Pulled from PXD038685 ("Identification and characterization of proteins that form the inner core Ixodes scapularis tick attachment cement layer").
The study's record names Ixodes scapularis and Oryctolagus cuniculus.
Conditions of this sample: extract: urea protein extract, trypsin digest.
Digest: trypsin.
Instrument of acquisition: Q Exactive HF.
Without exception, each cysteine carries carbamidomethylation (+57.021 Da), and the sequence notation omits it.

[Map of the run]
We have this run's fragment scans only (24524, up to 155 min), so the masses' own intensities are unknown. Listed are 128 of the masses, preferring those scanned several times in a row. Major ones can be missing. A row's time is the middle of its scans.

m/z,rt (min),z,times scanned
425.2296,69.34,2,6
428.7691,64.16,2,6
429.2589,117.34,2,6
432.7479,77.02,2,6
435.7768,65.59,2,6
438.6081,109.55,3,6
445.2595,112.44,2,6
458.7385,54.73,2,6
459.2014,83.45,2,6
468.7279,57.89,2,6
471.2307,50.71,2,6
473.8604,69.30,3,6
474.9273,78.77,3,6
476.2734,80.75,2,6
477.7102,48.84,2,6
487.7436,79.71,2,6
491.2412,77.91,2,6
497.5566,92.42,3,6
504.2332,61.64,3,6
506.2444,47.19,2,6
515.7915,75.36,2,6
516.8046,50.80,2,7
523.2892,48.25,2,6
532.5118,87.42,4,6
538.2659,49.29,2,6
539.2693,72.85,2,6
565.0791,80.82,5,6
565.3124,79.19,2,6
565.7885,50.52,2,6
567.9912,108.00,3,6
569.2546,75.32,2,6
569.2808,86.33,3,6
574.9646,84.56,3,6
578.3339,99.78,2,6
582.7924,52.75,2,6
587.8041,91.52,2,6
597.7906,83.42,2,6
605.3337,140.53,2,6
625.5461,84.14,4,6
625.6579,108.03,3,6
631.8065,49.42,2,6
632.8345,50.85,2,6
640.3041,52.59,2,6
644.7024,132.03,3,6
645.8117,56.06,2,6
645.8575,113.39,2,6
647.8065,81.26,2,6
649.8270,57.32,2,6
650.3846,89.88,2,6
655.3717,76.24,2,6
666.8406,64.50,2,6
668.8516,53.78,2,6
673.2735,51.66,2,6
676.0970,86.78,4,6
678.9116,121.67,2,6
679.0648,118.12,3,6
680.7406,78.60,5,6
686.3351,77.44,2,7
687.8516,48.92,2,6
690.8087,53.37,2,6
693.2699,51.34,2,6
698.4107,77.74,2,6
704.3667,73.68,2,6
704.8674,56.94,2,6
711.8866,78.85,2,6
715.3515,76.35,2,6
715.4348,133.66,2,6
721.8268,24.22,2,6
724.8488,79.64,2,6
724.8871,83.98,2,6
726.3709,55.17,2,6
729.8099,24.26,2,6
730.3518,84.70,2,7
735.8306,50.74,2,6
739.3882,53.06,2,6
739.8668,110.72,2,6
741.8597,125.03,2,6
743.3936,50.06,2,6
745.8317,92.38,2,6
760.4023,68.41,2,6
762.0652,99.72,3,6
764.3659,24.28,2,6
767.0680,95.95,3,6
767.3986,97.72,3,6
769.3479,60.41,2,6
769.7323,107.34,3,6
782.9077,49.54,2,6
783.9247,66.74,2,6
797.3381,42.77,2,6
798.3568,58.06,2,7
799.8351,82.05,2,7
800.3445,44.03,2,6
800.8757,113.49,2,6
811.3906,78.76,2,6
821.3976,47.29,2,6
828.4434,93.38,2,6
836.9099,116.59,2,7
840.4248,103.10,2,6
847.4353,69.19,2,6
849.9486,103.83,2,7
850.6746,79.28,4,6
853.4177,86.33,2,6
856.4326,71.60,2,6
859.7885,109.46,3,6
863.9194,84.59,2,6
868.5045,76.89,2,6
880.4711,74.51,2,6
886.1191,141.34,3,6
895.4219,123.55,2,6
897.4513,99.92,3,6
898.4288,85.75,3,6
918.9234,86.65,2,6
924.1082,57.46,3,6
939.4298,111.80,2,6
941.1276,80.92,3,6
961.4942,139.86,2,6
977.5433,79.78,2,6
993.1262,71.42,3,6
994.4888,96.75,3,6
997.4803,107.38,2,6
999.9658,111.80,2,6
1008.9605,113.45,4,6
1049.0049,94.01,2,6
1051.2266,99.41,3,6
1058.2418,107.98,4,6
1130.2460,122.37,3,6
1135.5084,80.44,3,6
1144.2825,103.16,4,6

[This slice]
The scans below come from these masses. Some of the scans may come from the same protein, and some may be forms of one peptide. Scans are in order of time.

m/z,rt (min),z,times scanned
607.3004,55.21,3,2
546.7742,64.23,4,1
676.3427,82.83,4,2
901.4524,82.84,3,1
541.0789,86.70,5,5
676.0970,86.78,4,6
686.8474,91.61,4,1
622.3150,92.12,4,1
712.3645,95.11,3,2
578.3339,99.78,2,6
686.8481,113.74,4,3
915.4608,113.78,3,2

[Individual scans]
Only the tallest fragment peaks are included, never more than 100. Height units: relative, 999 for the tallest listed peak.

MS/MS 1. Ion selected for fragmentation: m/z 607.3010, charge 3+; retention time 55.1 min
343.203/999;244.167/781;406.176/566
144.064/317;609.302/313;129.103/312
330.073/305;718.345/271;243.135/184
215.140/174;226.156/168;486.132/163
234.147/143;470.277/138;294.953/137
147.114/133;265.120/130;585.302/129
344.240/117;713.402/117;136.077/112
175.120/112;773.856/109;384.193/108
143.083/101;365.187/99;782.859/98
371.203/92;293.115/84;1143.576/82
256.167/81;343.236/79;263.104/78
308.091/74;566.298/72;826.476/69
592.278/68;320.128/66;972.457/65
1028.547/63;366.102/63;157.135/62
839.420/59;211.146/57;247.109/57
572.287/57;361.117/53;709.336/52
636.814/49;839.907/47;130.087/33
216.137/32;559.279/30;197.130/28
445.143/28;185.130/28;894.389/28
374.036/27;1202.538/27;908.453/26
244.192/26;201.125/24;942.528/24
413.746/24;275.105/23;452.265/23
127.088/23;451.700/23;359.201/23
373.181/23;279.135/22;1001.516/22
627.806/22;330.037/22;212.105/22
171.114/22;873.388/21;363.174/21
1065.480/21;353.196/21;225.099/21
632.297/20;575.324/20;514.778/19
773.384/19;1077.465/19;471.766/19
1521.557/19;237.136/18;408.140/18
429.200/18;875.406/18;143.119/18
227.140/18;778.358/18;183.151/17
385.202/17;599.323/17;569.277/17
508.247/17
Proposed peptide: AALEYEDSDIKDVHSK
Chance of being right: 0.99
From: Putative vitellogenin-2 (A0A4D5RG15)
Interpreted peaks:
m/z 147.114: y1
m/z 234.147: y2
m/z 371.203: y3
m/z 470.277: y4
m/z 585.302: y5
m/z 713.402: y6
m/z 826.476: y7
m/z 413.746: y7++
m/z 1028.547: y9
m/z 514.778: y9++
m/z 1143.576: y10
m/z 572.287: y10++
m/z 636.814: y11++
m/z 718.345: y12++
m/z 782.859: y13++
m/z 839.420: y14++
m/z 143.083: b2
m/z 256.167: b3
m/z 129.103: y1-H2O
m/z 130.087: y1-NH3
m/z 216.137: y2-H2O
m/z 353.196: y3-H2O
m/z 452.265: y4-H2O
m/z 627.806: y11-H2O++
m/z 709.336: y12-H2O++
m/z 773.856: y13-H2O++
m/z 609.302: b11-H2O++
m/z 136.077: imm(Y)

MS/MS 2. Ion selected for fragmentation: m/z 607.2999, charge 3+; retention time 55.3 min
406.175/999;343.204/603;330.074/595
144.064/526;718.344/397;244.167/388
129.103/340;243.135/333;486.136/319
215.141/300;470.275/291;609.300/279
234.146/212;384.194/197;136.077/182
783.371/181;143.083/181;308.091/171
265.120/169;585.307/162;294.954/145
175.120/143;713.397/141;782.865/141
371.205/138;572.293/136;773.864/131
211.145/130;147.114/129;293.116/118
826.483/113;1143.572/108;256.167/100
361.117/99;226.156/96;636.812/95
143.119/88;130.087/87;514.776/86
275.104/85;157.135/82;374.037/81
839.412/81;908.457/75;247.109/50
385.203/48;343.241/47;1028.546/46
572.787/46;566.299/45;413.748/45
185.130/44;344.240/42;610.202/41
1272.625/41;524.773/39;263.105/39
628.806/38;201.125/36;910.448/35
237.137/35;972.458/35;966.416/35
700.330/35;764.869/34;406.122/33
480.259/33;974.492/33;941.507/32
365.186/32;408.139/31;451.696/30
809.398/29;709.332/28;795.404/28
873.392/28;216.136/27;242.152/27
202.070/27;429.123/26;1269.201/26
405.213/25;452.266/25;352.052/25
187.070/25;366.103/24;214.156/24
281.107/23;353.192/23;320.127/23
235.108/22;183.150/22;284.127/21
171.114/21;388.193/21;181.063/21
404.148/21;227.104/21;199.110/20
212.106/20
The same precursor as scan 1 and at about the same time. The peaks in common include scan 1's y9, y9++, y10, y10++, y11++, y12++, y13++ and y14++.
Proposed peptide: AALEYEDSDIKDVHSK
Chance of being right: 0.99
From: Putative vitellogenin-2 (A0A4D5RG15)
Interpreted peaks:
m/z 147.114: y1
m/z 234.146: y2
m/z 371.205: y3
m/z 470.275: y4
m/z 585.307: y5
m/z 713.397: y6
m/z 826.483: y7
m/z 413.748: y7++
m/z 941.507: y8
m/z 1028.546: y9
m/z 514.776: y9++
m/z 1143.572: y10
m/z 572.293: y10++
m/z 1272.625: y11
m/z 636.812: y11++
m/z 718.344: y12++
m/z 782.865: y13++
m/z 839.412: y14++
m/z 143.083: b2
m/z 256.167: b3
m/z 129.103: y1-H2O
m/z 130.087: y1-NH3
m/z 216.136: y2-H2O
m/z 353.192: y3-H2O
m/z 452.266: y4-H2O
m/z 709.332: y12-H2O++
m/z 773.864: y13-H2O++
m/z 910.448: precursor++
m/z 480.259: internal KDVH
m/z 136.077: imm(Y)
m/z 783.371: y13++ M+1

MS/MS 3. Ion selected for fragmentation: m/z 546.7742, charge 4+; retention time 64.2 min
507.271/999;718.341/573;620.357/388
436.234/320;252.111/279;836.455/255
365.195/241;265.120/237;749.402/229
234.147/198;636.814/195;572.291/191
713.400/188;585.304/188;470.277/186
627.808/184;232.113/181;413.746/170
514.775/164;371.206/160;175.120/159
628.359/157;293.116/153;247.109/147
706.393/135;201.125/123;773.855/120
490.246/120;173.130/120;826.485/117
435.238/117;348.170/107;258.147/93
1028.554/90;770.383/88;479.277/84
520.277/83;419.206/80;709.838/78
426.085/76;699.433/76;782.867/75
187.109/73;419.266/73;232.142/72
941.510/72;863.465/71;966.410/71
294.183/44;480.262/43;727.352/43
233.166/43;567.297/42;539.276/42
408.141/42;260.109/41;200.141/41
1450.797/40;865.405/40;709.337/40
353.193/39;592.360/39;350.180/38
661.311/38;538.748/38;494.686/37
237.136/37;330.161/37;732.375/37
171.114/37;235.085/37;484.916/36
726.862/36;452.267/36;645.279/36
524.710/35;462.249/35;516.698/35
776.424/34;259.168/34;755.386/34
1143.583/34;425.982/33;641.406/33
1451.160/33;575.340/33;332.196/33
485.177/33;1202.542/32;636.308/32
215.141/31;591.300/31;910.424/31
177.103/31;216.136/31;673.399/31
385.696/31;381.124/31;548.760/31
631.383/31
Against scan 1, the neutral mass is about 364.19 Da heavier. Recurring here: scan 1's y7++, y9, y9++, y10, y10++, y11++, y12++ and y13++. Moved by the same mass: that scan's b2 to 507.271 (b5 here), b3 to 620.357 (b6 here).
Proposed peptide: NHLAALEYEDSDIKDVHSK
Chance of being right: 0.99
From: Putative vitellogenin-2 (A0A4D5RG15)
Interpreted peaks:
m/z 234.147: y2
m/z 371.206: y3
m/z 470.277: y4
m/z 585.304: y5
m/z 713.400: y6
m/z 826.485: y7
m/z 413.746: y7++
m/z 941.510: y8
m/z 1028.554: y9
m/z 514.775: y9++
m/z 1143.583: y10
m/z 572.291: y10++
m/z 636.814: y11++
m/z 718.341: y12++
m/z 782.867: y13++
m/z 252.111: b2
m/z 365.195: b3
m/z 436.234: b4
m/z 507.271: b5
m/z 620.357: b6
m/z 749.402: b7
m/z 216.136: y2-H2O
m/z 353.193: y3-H2O
m/z 177.103: y3-H2O++
m/z 452.267: y4-H2O
m/z 567.297: y5-H2O
m/z 627.808: y11-H2O++
m/z 709.337: y12-H2O++
m/z 709.838: y12-NH3++
m/z 773.855: y13-H2O++
m/z 235.085: b2-NH3
m/z 348.170: b3-NH3
m/z 419.206: b4-NH3
m/z 490.246: b5-NH3
m/z 732.375: b7-NH3
m/z 479.277: a5
m/z 592.360: a6
m/z 237.136: internal VH
m/z 265.120: internal EY-CO
m/z 293.116: internal EY
m/z 408.141: internal YED
m/z 480.262: internal KDVH

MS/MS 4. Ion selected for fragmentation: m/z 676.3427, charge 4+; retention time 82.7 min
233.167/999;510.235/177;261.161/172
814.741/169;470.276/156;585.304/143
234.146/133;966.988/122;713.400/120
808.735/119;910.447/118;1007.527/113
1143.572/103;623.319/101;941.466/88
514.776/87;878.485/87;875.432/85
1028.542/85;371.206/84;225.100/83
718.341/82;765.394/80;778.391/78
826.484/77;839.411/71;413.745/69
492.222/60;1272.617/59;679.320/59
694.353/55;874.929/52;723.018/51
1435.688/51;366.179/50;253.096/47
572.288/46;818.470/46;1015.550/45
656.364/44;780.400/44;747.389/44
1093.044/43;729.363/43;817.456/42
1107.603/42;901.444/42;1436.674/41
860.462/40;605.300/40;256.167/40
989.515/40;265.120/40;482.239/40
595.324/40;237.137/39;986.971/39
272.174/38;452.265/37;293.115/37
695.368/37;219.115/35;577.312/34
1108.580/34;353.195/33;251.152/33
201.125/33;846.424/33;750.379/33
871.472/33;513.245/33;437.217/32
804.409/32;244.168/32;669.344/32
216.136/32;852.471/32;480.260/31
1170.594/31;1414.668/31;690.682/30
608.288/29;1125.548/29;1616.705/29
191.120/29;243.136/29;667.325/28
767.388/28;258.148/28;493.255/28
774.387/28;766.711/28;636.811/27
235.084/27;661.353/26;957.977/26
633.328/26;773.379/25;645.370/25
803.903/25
Relative to scan 3, the neutral mass is about 518.27 Da heavier. The peaks in common include that scan's y7, y7++, y9, y9++, y10, y10++, y11++ and y12++.
Proposed peptide: FISGLN[+0.9840]HLAALEYEDSDIKDVHSK
Chance of being right: 0.95
From: Putative vitellogenin-2 (A0A4D5RG15)
Interpreted peaks:
m/z 234.146: y2
m/z 371.206: y3
m/z 470.276: y4
m/z 585.304: y5
m/z 713.400: y6
m/z 826.484: y7
m/z 413.745: y7++
m/z 1028.542: y9
m/z 514.776: y9++
m/z 1143.572: y10
m/z 572.288: y10++
m/z 1272.617: y11
m/z 636.811: y11++
m/z 1435.688: y12
m/z 718.341: y12++
m/z 839.411: y14++
m/z 874.929: y15++
m/z 910.447: y16++
m/z 966.988: y17++
m/z 690.682: y18+++
m/z 1093.044: y19++
m/z 766.711: y20+++
m/z 814.741: y22+++
m/z 261.161: b2
m/z 633.328: b6
m/z 780.400: b14++
m/z 216.136: y2-H2O
m/z 353.195: y3-H2O
m/z 452.265: y4-H2O
m/z 1125.548: y10-H2O
m/z 901.444: y16-H2O++
m/z 957.977: y17-H2O++
m/z 1007.527: b10-H2O
m/z 986.971: b18-NH3++
m/z 233.167: a2
m/z 201.125: internal IS
m/z 225.100: internal HS
m/z 237.137: internal VH
m/z 243.136: internal LE
m/z 251.152: internal HL
m/z 253.096: internal N[+0.9840]H
m/z 256.167: internal LAA
m/z 258.148: internal ISG
m/z 265.120: internal EY-CO
m/z 293.115: internal EY
m/z 366.179: internal LN[+0.9840]H
m/z 437.217: internal N[+0.9840]HLA
m/z 480.260: internal KDVH
m/z 875.432: y15++ M+1

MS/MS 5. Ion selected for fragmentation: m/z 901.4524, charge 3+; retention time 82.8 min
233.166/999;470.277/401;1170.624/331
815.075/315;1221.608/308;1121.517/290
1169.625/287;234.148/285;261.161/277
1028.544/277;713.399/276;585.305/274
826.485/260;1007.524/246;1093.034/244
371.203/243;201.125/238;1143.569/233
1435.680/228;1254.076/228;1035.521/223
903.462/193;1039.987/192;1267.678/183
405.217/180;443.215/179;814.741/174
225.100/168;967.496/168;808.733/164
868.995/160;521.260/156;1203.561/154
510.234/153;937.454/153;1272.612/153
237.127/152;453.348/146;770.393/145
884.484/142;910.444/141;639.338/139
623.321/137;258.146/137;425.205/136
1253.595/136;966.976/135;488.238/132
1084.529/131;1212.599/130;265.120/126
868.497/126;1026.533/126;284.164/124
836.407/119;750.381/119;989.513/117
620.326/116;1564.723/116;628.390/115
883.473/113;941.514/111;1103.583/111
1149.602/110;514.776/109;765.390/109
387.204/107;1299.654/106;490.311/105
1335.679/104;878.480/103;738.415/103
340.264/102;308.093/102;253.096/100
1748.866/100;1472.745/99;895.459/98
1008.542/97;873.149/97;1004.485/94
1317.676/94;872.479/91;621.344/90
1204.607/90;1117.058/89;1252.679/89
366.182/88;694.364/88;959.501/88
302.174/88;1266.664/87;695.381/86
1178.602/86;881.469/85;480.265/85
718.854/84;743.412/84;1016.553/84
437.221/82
Same neutral mass as scan 4, at another charge and at about the same time. The peaks in common include that scan's y9++, y10, y11, y12, y16++, y17++, y19++ and y22+++.
Proposed peptide: FISGLN[+0.9840]HLAALEYEDSDIKDVHSK
Chance of being right: 0.98
From: Putative vitellogenin-2 (A0A4D5RG15)
Interpreted peaks:
m/z 234.148: y2
m/z 371.203: y3
m/z 470.277: y4
m/z 585.305: y5
m/z 713.399: y6
m/z 826.485: y7
m/z 941.514: y8
m/z 1028.544: y9
m/z 514.776: y9++
m/z 1143.569: y10
m/z 1272.612: y11
m/z 1435.680: y12
m/z 1564.723: y13
m/z 1748.866: y15
m/z 910.444: y16++
m/z 966.976: y17++
m/z 1035.521: y18++
m/z 1093.034: y19++
m/z 1221.608: y22++
m/z 814.741: y22+++
m/z 261.161: b2
m/z 405.217: b4
m/z 770.393: b7
m/z 883.473: b8
m/z 1267.678: b12
m/z 1117.058: b20++
m/z 695.381: y6-H2O
m/z 1084.529: y19-NH3++
m/z 1212.599: y22-H2O++
m/z 387.204: b4-H2O
m/z 233.166: a2
m/z 895.459: precursor-H2O+++
m/z 201.125: internal IS
m/z 225.100: internal HS
m/z 253.096: internal N[+0.9840]H
m/z 258.146: internal ISG
m/z 366.182: internal LN[+0.9840]H
m/z 437.221: internal N[+0.9840]HLA
m/z 815.075: y22+++ M+1

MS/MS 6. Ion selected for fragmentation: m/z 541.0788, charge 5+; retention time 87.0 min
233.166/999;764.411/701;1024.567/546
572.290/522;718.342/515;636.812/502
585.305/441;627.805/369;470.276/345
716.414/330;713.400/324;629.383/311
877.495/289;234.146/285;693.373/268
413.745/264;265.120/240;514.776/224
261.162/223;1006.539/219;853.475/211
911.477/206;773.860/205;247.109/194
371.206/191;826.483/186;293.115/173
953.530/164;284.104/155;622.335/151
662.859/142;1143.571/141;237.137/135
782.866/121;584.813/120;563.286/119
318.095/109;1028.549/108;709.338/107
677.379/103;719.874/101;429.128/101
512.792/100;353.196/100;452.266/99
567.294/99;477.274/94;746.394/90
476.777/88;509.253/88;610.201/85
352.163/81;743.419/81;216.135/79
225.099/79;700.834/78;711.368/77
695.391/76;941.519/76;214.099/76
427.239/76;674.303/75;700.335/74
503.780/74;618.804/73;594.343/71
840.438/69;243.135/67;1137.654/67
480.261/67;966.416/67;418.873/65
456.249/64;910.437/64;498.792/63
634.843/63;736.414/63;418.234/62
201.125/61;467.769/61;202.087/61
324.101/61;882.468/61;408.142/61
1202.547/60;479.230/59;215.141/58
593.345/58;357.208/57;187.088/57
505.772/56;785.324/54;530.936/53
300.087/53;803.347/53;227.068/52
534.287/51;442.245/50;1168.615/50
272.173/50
Against scan 5, this peptide measures about 0.98 Da lighter. Shared peaks include that scan's y5, y6, y7, y8, y9, y9++, y10 and y16++.
Proposed peptide: FISGLNHLAALEYEDSDIKDVHSK
Chance of being right: 0.99
From: Putative vitellogenin-2 (A0A4D5RG15)
Interpreted peaks:
m/z 234.146: y2
m/z 371.206: y3
m/z 470.276: y4
m/z 585.305: y5
m/z 713.400: y6
m/z 826.483: y7
m/z 413.745: y7++
m/z 941.519: y8
m/z 1028.549: y9
m/z 514.776: y9++
m/z 1143.571: y10
m/z 572.290: y10++
m/z 636.812: y11++
m/z 718.342: y12++
m/z 479.230: y12+++
m/z 782.866: y13++
m/z 910.437: y16++
m/z 261.162: b2
m/z 953.530: b9
m/z 1024.567: b10
m/z 1137.654: b11
m/z 216.135: y2-H2O
m/z 353.196: y3-H2O
m/z 452.266: y4-H2O
m/z 567.294: y5-H2O
m/z 695.391: y6-H2O
m/z 505.772: y9-H2O++
m/z 563.286: y10-H2O++
m/z 627.805: y11-H2O++
m/z 709.338: y12-H2O++
m/z 773.860: y13-H2O++
m/z 503.780: b10-H2O++
m/z 233.166: a2
m/z 201.125: internal IS
m/z 215.141: internal LE-CO
m/z 225.099: internal HS
m/z 237.137: internal VH
m/z 243.135: internal LE
m/z 265.120: internal EY-CO
m/z 293.115: internal EY
m/z 300.087: internal DSD-H2O
m/z 318.095: internal DSD
m/z 352.163: internal DVH
m/z 408.142: internal YED
m/z 480.261: internal KDVH

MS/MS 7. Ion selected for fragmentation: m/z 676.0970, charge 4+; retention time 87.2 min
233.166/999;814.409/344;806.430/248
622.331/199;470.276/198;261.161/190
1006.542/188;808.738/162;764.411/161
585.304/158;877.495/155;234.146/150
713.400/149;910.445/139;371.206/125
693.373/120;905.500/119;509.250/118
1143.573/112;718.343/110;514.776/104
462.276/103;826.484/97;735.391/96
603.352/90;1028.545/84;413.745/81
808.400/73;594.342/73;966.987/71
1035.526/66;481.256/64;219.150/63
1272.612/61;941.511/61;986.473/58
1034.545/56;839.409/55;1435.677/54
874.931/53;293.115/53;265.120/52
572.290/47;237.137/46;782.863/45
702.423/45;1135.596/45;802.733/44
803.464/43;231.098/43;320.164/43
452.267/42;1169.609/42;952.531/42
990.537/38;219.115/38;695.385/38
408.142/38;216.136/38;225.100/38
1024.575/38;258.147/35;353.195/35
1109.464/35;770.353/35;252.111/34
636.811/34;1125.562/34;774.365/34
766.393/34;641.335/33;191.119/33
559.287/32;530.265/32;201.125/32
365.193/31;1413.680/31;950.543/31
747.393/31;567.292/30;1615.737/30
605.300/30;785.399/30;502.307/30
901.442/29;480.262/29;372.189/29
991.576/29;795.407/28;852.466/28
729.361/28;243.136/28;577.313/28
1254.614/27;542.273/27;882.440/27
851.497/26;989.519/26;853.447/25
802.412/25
The same neutral mass as scan 6, in a different charge state and at about the same time. Recurring here: scan 6's y9, y9++, y10, y10++, y11++, y12++, y13++ and y16++.
Proposed peptide: FISGLNHLAALEYEDSDIKDVHSK
Chance of being right: 0.99
From: Putative vitellogenin-2 (A0A4D5RG15)
Interpreted peaks:
m/z 234.146: y2
m/z 371.206: y3
m/z 470.276: y4
m/z 585.304: y5
m/z 713.400: y6
m/z 826.484: y7
m/z 413.745: y7++
m/z 941.511: y8
m/z 1028.545: y9
m/z 514.776: y9++
m/z 1143.573: y10
m/z 572.290: y10++
m/z 1272.612: y11
m/z 636.811: y11++
m/z 1435.677: y12
m/z 718.343: y12++
m/z 782.863: y13++
m/z 839.409: y14++
m/z 874.931: y15++
m/z 910.445: y16++
m/z 966.987: y17++
m/z 1035.526: y18++
m/z 766.393: y20+++
m/z 785.399: y21+++
m/z 814.409: y22+++
m/z 261.161: b2
m/z 216.136: y2-H2O
m/z 353.195: y3-H2O
m/z 452.267: y4-H2O
m/z 567.292: y5-H2O
m/z 695.385: y6-H2O
m/z 1125.562: y10-H2O
m/z 1254.614: y11-H2O
m/z 901.442: y16-H2O++
m/z 986.473: b18-NH3++
m/z 233.166: a2
m/z 201.125: internal IS
m/z 225.100: internal HS
m/z 237.137: internal VH
m/z 243.136: internal LE
m/z 252.111: internal NH
m/z 258.147: internal ISG
m/z 265.120: internal EY-CO
m/z 293.115: internal EY
m/z 372.189: internal SGLN
m/z 408.142: internal YED
m/z 480.262: internal KDVH

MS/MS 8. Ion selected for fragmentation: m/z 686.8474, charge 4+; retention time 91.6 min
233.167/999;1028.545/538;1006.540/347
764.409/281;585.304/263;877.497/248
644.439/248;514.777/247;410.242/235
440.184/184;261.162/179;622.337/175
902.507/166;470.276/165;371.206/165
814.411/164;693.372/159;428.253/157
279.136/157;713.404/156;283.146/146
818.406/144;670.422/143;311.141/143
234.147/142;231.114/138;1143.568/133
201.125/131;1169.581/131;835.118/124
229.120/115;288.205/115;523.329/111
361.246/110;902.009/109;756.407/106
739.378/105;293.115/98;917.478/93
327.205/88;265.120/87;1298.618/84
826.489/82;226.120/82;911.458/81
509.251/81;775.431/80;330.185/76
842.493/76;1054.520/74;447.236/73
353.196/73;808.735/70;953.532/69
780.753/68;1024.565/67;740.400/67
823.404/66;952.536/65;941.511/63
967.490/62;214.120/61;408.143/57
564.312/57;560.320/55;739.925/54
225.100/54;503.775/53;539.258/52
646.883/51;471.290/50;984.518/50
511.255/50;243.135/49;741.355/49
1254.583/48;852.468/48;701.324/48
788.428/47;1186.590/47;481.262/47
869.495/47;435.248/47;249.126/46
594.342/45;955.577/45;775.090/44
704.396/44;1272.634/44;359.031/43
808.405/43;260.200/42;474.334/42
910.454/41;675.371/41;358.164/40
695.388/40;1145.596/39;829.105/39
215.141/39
Proposed peptide: unassigned

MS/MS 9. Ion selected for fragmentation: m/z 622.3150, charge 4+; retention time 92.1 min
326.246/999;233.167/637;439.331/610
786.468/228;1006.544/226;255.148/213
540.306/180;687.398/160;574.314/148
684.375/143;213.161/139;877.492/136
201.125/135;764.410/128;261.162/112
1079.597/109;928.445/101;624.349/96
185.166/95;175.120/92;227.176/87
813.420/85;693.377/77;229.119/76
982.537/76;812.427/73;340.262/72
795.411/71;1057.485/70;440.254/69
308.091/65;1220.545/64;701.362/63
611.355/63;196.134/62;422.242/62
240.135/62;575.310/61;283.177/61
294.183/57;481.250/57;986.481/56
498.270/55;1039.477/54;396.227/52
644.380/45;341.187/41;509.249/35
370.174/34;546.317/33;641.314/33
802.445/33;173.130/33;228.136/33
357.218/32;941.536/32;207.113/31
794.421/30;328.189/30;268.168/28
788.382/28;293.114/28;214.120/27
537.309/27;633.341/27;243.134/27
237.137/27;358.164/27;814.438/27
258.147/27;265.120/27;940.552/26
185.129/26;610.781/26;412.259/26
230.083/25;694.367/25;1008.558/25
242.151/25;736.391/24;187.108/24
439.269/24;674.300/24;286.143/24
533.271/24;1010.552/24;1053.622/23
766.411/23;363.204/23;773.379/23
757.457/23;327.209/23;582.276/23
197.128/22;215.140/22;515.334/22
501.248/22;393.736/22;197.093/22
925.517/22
Relative to scan 6, the neutral mass is about 215.13 Da lighter. Recurring here: that scan's b2. Moved by the same mass: that scan's y4 to 255.148 (y2 here), y5 to 370.174 (y3 here), y6 to 498.270 (y4 here), y7 to 611.355 (y5 here), y9 to 813.420 (y7 here).
Proposed peptide: FISGLNHLAALEYEDSDIKDVH
Chance of being right: 0.90
From: Putative vitellogenin-2 (A0A4D5RG15)
Interpreted peaks:
m/z 255.148: y2
m/z 370.174: y3
m/z 498.270: y4
m/z 611.355: y5
m/z 813.420: y7
m/z 928.445: y8
m/z 1057.485: y9
m/z 1220.545: y10
m/z 610.781: y10++
m/z 261.162: b2
m/z 237.137: y2-H2O
m/z 481.250: y4-NH3
m/z 795.411: y7-H2O
m/z 1039.477: y9-H2O
m/z 1006.544: b10-H2O
m/z 986.481: b18-NH3++
m/z 233.167: a2
m/z 240.135: internal ISG-H2O
m/z 258.147: internal ISG
m/z 357.218: internal DIK

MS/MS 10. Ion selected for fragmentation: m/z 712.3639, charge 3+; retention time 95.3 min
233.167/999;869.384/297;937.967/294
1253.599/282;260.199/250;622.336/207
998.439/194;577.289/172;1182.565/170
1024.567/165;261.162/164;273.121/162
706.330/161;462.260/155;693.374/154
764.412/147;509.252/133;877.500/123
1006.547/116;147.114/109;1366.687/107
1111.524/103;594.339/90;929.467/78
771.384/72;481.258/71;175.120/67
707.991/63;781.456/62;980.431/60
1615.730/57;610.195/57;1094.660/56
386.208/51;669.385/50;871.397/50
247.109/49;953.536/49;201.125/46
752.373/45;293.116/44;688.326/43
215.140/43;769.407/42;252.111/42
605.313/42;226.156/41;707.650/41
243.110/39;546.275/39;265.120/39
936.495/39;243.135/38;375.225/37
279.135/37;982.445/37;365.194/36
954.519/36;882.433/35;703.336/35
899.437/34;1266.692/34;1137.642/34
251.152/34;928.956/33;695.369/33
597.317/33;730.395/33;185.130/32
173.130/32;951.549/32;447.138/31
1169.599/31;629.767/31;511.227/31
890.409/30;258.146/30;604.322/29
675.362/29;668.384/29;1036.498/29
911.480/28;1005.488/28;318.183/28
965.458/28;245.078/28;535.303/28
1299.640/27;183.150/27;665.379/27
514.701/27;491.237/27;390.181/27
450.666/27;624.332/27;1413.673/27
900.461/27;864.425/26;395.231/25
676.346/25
Compared with scan 9, the neutral mass is about 351.16 Da lighter. Shared peaks include that scan's b2. Moved by the same mass: that scan's y4 to 147.114 (y1 here), y5 to 260.199 (y2 here), y7 to 462.260 (y4 here), y8 to 577.289 (y5 here), y9 to 706.330 (y6 here).
Proposed peptide: FISGLNHLAALEYEDSDIK
Chance of being right: 0.99
From: Putative vitellogenin-2 (A0A4D5RG15)
Interpreted peaks:
m/z 147.114: y1
m/z 260.199: y2
m/z 375.225: y3
m/z 462.260: y4
m/z 577.289: y5
m/z 706.330: y6
m/z 998.439: y8
m/z 1111.524: y9
m/z 1182.565: y10
m/z 1253.599: y11
m/z 1366.687: y12
m/z 752.373: y13++
m/z 937.967: y17++
m/z 261.162: b2
m/z 769.407: b7
m/z 953.536: b9
m/z 1024.567: b10
m/z 1137.642: b11
m/z 1266.692: b12
m/z 688.326: y6-H2O
m/z 980.431: y8-H2O
m/z 928.956: y17-H2O++
m/z 936.495: b9-NH3
m/z 1006.547: b10-H2O
m/z 771.384: b14-NH3++
m/z 233.167: a2
m/z 173.130: internal IS-CO
m/z 185.130: internal LA
m/z 201.125: internal IS
m/z 215.140: internal LE-CO
m/z 243.135: internal LE
m/z 245.078: internal ED
m/z 251.152: internal HL
m/z 252.111: internal NH
m/z 258.146: internal ISG
m/z 265.120: internal EY-CO
m/z 293.116: internal EY
m/z 365.194: internal LNH
m/z 447.138: internal EDSD

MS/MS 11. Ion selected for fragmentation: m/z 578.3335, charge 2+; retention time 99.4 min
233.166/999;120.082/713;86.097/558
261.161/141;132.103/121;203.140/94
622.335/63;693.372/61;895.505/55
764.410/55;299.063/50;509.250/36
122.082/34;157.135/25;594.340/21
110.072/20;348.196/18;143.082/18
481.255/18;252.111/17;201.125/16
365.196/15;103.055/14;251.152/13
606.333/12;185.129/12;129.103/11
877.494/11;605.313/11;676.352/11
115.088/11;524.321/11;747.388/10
Against scan 10, the neutral mass is about 979.42 Da lighter. Recurring here: that scan's b2. Shifted by that mass: that scan's y9 to 132.103 (y1 here), y10 to 203.140 (y2 here).
Proposed peptide: FISGLNHLAAL
Chance of being right: 0.99
From: Putative vitellogenin-2 (A0A4D5RG15)
Interpreted peaks:
m/z 132.103: y1
m/z 203.140: y2
m/z 524.321: y5
m/z 895.505: y9
m/z 261.161: b2
m/z 348.196: b3
m/z 185.129: y2-H2O
m/z 877.494: y9-H2O
m/z 233.166: a2
m/z 115.088: internal AA-CO
m/z 143.082: internal AA
m/z 201.125: internal IS
m/z 251.152: internal HL
m/z 252.111: internal NH
m/z 365.196: internal LNH
m/z 86.097: imm(L/I)
m/z 110.072: imm(H)
m/z 120.082: imm(F)

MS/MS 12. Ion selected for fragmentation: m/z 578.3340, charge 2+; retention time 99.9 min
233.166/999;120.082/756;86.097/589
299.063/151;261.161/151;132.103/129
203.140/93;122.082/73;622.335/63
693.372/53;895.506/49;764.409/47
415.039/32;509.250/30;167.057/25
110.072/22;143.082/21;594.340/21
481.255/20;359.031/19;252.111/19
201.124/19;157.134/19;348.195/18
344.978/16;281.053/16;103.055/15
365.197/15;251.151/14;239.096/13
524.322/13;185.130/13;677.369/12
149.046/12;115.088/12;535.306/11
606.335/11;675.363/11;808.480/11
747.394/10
The same precursor as scan 11. Recurring here: that scan's b2, b3, y1, y2, y5 and y9.
Proposed peptide: FISGLNHLAAL
Chance of being right: 0.98
From: Putative vitellogenin-2 (A0A4D5RG15)
Interpreted peaks:
m/z 132.103: y1
m/z 203.140: y2
m/z 524.322: y5
m/z 808.480: y8
m/z 895.506: y9
m/z 261.161: b2
m/z 348.195: b3
m/z 185.130: y2-H2O
m/z 233.166: a2
m/z 115.088: internal AA-CO
m/z 143.082: internal AA
m/z 201.124: internal IS
m/z 251.151: internal HL
m/z 252.111: internal NH
m/z 365.197: internal LNH
m/z 86.097: imm(L/I)
m/z 110.072: imm(H)
m/z 120.082: imm(F)

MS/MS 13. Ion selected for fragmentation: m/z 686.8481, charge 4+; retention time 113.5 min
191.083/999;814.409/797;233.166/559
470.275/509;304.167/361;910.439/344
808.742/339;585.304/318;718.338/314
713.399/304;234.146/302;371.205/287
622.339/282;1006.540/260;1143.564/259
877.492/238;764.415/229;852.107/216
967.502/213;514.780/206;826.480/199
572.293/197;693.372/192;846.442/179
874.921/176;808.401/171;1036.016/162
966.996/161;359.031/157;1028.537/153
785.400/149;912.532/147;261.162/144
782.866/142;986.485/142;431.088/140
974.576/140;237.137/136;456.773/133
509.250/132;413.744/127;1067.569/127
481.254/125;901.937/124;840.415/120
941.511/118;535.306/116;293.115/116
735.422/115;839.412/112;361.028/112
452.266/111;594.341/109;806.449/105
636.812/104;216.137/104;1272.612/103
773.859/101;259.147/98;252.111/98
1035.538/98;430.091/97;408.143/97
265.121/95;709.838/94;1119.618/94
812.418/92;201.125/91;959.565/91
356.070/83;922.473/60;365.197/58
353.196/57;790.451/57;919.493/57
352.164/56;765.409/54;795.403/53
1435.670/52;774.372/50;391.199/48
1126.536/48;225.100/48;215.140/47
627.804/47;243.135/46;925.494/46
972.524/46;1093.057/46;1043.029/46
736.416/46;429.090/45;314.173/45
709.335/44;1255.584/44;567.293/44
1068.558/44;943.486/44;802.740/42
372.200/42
Compared with scan 7, this peptide measures about 43.00 Da heavier. Shared peaks include that scan's y12++, y13++, y14++, y15++, y16++, y17++, y21+++ and y22+++. Shifted by that mass: that scan's b2 to 304.167.
Proposed peptide: [+43.0058]-FISGLNHLAALEYEDSDIKDVHSK
Chance of being right: 0.90
From: Putative vitellogenin-2 (A0A4D5RG15)
Interpreted peaks:
m/z 234.146: y2
m/z 371.205: y3
m/z 470.275: y4
m/z 585.304: y5
m/z 713.399: y6
m/z 826.480: y7
m/z 413.744: y7++
m/z 941.511: y8
m/z 1028.537: y9
m/z 514.780: y9++
m/z 1143.564: y10
m/z 572.293: y10++
m/z 1272.612: y11
m/z 636.812: y11++
m/z 1435.670: y12
m/z 718.338: y12++
m/z 782.866: y13++
m/z 839.412: y14++
m/z 874.921: y15++
m/z 910.439: y16++
m/z 966.996: y17++
m/z 785.400: y21+++
m/z 814.409: y22+++
m/z 852.107: y23+++
m/z 191.083: b1
m/z 304.167: b2
m/z 391.199: b3
m/z 812.418: b7
m/z 925.494: b8
m/z 1067.569: b10
m/z 216.137: y2-H2O
m/z 353.196: y3-H2O
m/z 452.266: y4-H2O
m/z 567.293: y5-H2O
m/z 1126.536: y10-NH3
m/z 1255.584: y11-NH3
m/z 627.804: y11-H2O++
m/z 709.335: y12-H2O++
m/z 709.838: y12-NH3++
m/z 773.859: y13-H2O++
m/z 901.937: y16-NH3++
m/z 201.125: internal IS
m/z 215.140: internal LE-CO
m/z 225.100: internal HS
m/z 237.137: internal VH
m/z 243.135: internal LE
m/z 252.111: internal NH
m/z 265.121: internal EY-CO
m/z 293.115: internal EY
m/z 314.173: internal ALE
m/z 352.164: internal DVH
m/z 365.197: internal LNH
m/z 408.143: internal YED
m/z 967.502: y17++ M+1

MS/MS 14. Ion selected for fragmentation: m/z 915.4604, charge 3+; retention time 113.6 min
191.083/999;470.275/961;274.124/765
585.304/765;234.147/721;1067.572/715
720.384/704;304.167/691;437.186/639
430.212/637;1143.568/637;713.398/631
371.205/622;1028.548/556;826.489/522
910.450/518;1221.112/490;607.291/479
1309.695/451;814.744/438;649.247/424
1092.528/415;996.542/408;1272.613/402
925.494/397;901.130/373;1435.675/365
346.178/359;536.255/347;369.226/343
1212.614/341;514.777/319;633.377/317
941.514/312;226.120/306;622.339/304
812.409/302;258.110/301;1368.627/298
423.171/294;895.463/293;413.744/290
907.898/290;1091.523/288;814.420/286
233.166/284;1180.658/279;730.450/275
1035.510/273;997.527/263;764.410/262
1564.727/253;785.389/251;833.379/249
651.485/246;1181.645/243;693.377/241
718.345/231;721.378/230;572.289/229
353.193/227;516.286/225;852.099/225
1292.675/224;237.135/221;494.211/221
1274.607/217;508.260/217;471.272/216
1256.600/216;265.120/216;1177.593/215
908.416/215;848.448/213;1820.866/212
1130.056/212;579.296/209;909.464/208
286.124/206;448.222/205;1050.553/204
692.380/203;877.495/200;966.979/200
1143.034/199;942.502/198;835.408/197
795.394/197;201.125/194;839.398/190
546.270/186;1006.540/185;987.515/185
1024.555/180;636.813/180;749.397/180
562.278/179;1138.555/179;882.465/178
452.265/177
Proposed peptide: [+43.0058]-FISGLNHLAALEYEDSDIKDVHSK
Chance of being right: 0.50
From: Putative vitellogenin-2 (A0A4D5RG15), if the peptide is right
Interpreted peaks:
m/z 234.147: y2
m/z 371.205: y3
m/z 470.275: y4
m/z 585.304: y5
m/z 713.398: y6
m/z 826.489: y7
m/z 413.744: y7++
m/z 941.514: y8
m/z 1028.548: y9
m/z 514.777: y9++
m/z 1143.568: y10
m/z 572.289: y10++
m/z 1272.613: y11
m/z 636.813: y11++
m/z 1435.675: y12
m/z 718.345: y12++
m/z 1564.727: y13
m/z 839.398: y14++
m/z 910.450: y16++
m/z 966.979: y17++
m/z 1035.510: y18++
m/z 1092.528: y19++
m/z 1177.593: y21++
m/z 1221.112: y22++
m/z 852.099: y23+++
m/z 191.083: b1
m/z 304.167: b2
m/z 448.222: b4
m/z 812.409: b7
m/z 925.494: b8
m/z 996.542: b9
m/z 1067.572: b10
m/z 1180.658: b11
m/z 1309.695: b12
m/z 353.193: y3-H2O
m/z 452.265: y4-H2O
m/z 1212.614: y22-NH3++
m/z 430.212: b4-H2O
m/z 795.394: b7-NH3
m/z 1050.553: b10-NH3
m/z 1292.675: b12-NH3
m/z 909.464: precursor-H2O+++
m/z 201.125: internal IS
m/z 237.135: internal VH

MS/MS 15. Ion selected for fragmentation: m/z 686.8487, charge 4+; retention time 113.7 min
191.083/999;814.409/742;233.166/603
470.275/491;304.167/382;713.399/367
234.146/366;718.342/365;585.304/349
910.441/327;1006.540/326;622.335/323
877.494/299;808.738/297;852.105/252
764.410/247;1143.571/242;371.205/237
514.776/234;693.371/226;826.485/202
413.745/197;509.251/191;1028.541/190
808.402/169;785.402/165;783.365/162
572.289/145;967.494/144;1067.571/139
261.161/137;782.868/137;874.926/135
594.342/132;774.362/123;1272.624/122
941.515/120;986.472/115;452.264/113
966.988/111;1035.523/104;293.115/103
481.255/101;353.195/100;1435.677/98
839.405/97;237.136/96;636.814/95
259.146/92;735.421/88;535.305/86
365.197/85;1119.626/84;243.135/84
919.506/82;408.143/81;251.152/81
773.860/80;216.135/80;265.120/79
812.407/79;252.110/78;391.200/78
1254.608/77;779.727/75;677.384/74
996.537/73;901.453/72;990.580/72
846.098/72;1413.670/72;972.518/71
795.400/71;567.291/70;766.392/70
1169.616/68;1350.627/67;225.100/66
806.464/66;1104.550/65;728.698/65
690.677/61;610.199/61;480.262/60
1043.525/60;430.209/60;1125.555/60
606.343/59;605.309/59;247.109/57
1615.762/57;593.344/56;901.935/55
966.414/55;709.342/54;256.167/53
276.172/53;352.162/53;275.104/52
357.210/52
The same precursor as scan 13 and at about the same time. Shared peaks include scan 13's y13++, y14++, y15++, y16++, y17++, y21+++, y22+++ and y23+++.
Proposed peptide: [+43.0058]-FISGLNHLAALEYEDSDIKDVHSK
Chance of being right: 0.90
From: Putative vitellogenin-2 (A0A4D5RG15)
Interpreted peaks:
m/z 234.146: y2
m/z 371.205: y3
m/z 470.275: y4
m/z 585.304: y5
m/z 713.399: y6
m/z 826.485: y7
m/z 413.745: y7++
m/z 941.515: y8
m/z 1028.541: y9
m/z 514.776: y9++
m/z 1143.571: y10
m/z 572.289: y10++
m/z 1272.624: y11
m/z 636.814: y11++
m/z 1435.677: y12
m/z 718.342: y12++
m/z 782.868: y13++
m/z 839.405: y14++
m/z 874.926: y15++
m/z 910.441: y16++
m/z 966.988: y17++
m/z 1035.523: y18++
m/z 690.677: y18+++
m/z 728.698: y19+++
m/z 766.392: y20+++
m/z 785.402: y21+++
m/z 814.409: y22+++
m/z 852.105: y23+++
m/z 191.083: b1
m/z 304.167: b2
m/z 391.200: b3
m/z 812.407: b7
m/z 996.537: b9
m/z 1067.571: b10
m/z 216.135: y2-H2O
m/z 353.195: y3-H2O
m/z 452.264: y4-H2O
m/z 567.291: y5-H2O
m/z 1125.555: y10-H2O
m/z 1254.608: y11-H2O
m/z 709.342: y12-H2O++
m/z 773.860: y13-H2O++
m/z 901.935: y16-NH3++
m/z 430.209: b4-H2O
m/z 276.172: a2
m/z 225.100: internal HS
m/z 237.136: internal VH
m/z 243.135: internal LE
m/z 251.152: internal HL
m/z 252.110: internal NH
m/z 256.167: internal LAA
m/z 265.120: internal EY-CO
m/z 275.104: internal EY-H2O
m/z 293.115: internal EY
m/z 352.162: internal DVH
m/z 365.197: internal LNH
m/z 408.143: internal YED
m/z 480.262: internal KDVH
m/z 774.362: y13-H2O++ M+1
m/z 783.365: y13++ M+1
m/z 967.494: y17++ M+1

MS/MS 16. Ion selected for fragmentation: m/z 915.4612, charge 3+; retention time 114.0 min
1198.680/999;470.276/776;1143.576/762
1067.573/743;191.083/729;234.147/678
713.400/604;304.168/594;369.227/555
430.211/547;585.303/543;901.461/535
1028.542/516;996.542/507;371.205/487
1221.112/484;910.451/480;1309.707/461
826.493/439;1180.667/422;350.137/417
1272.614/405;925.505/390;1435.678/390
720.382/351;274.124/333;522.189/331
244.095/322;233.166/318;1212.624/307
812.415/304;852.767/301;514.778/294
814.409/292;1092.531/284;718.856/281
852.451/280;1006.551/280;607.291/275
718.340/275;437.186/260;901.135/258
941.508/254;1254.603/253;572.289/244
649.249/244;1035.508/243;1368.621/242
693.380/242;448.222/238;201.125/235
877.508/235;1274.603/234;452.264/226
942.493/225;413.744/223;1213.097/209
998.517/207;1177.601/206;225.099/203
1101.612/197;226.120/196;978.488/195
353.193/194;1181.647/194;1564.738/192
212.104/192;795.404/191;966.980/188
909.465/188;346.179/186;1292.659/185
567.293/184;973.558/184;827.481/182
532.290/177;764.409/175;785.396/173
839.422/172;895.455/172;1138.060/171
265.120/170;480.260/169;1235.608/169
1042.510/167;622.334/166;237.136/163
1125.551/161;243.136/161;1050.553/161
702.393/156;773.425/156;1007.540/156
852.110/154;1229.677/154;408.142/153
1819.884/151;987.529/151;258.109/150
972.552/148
The same neutral mass as scan 13, at another charge and at about the same time. Recurring here: scan 13's y12, y12++, y14++, y16++, y17++, y21+++, y22+++ and y23+++.
Proposed peptide: [+43.0058]-FISGLNHLAALEYEDSDIKDVHSK
Chance of being right: 0.65
From: Putative vitellogenin-2 (A0A4D5RG15), if the peptide is right
Interpreted peaks:
m/z 234.147: y2
m/z 371.205: y3
m/z 470.276: y4
m/z 585.303: y5
m/z 713.400: y6
m/z 826.493: y7
m/z 413.744: y7++
m/z 941.508: y8
m/z 1028.542: y9
m/z 514.778: y9++
m/z 1143.576: y10
m/z 572.289: y10++
m/z 1272.614: y11
m/z 1435.678: y12
m/z 718.340: y12++
m/z 1564.738: y13
m/z 839.422: y14++
m/z 1819.884: y16
m/z 910.451: y16++
m/z 966.980: y17++
m/z 1035.508: y18++
m/z 1092.531: y19++
m/z 1177.601: y21++
m/z 785.396: y21+++
m/z 1221.112: y22++
m/z 814.409: y22+++
m/z 852.110: y23+++
m/z 191.083: b1
m/z 304.168: b2
m/z 448.222: b4
m/z 812.415: b7
m/z 925.505: b8
m/z 996.542: b9
m/z 1067.573: b10
m/z 1180.667: b11
m/z 1309.707: b12
m/z 1138.060: b20++
m/z 353.193: y3-H2O
m/z 452.264: y4-H2O
m/z 567.293: y5-H2O
m/z 1125.551: y10-H2O
m/z 1254.603: y11-H2O
m/z 430.211: b4-H2O
m/z 1050.553: b10-NH3
m/z 1292.659: b12-NH3
m/z 909.465: precursor-H2O+++
m/z 201.125: internal IS
m/z 225.099: internal HS
m/z 237.136: internal VH
m/z 243.136: internal LE
m/z 408.142: internal YED
m/z 480.260: internal KDVH
m/z 852.451: y23+++ M+1

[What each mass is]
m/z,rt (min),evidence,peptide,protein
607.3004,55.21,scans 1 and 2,AALEYEDSDIKDVHSK,Putative vitellogenin-2 (A0A4D5RG15)
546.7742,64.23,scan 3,NHLAALEYEDSDIKDVHSK,Putative vitellogenin-2 (A0A4D5RG15)
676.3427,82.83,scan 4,FISGLN[+0.9840]HLAALEYEDSDIKDVHSK,Putative vitellogenin-2 (A0A4D5RG15)
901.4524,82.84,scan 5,FISGLN[+0.9840]HLAALEYEDSDIKDVHSK,Putative vitellogenin-2 (A0A4D5RG15)
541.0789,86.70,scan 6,FISGLNHLAALEYEDSDIKDVHSK,Putative vitellogenin-2 (A0A4D5RG15)
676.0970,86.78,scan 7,FISGLNHLAALEYEDSDIKDVHSK,Putative vitellogenin-2 (A0A4D5RG15)
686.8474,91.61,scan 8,unknown,-
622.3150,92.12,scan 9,FISGLNHLAALEYEDSDIKDVH,Putative vitellogenin-2 (A0A4D5RG15)
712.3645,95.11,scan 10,FISGLNHLAALEYEDSDIK,Putative vitellogenin-2 (A0A4D5RG15)
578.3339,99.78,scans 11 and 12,FISGLNHLAAL,Putative vitellogenin-2 (A0A4D5RG15)
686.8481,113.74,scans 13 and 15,[+43.0058]-FISGLNHLAALEYEDSDIKDVHSK,Putative vitellogenin-2 (A0A4D5RG15)
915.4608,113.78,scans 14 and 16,[+43.0058]-FISGLNHLAALEYEDSDIKDVHSK (uncertain),"Putative vitellogenin-2 (A0A4D5RG15), if the peptide is right"

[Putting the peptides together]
- Scans 1, 2, 3, 4, 5, 6, 7, 9, 10, 11, 12, 13 and 15: 6 peptides of Putative vitellogenin-2 (A0A4D5RG15). These scans cover residues 319-342 of its 1537 residues. Scans 14 and 16 may belong here too.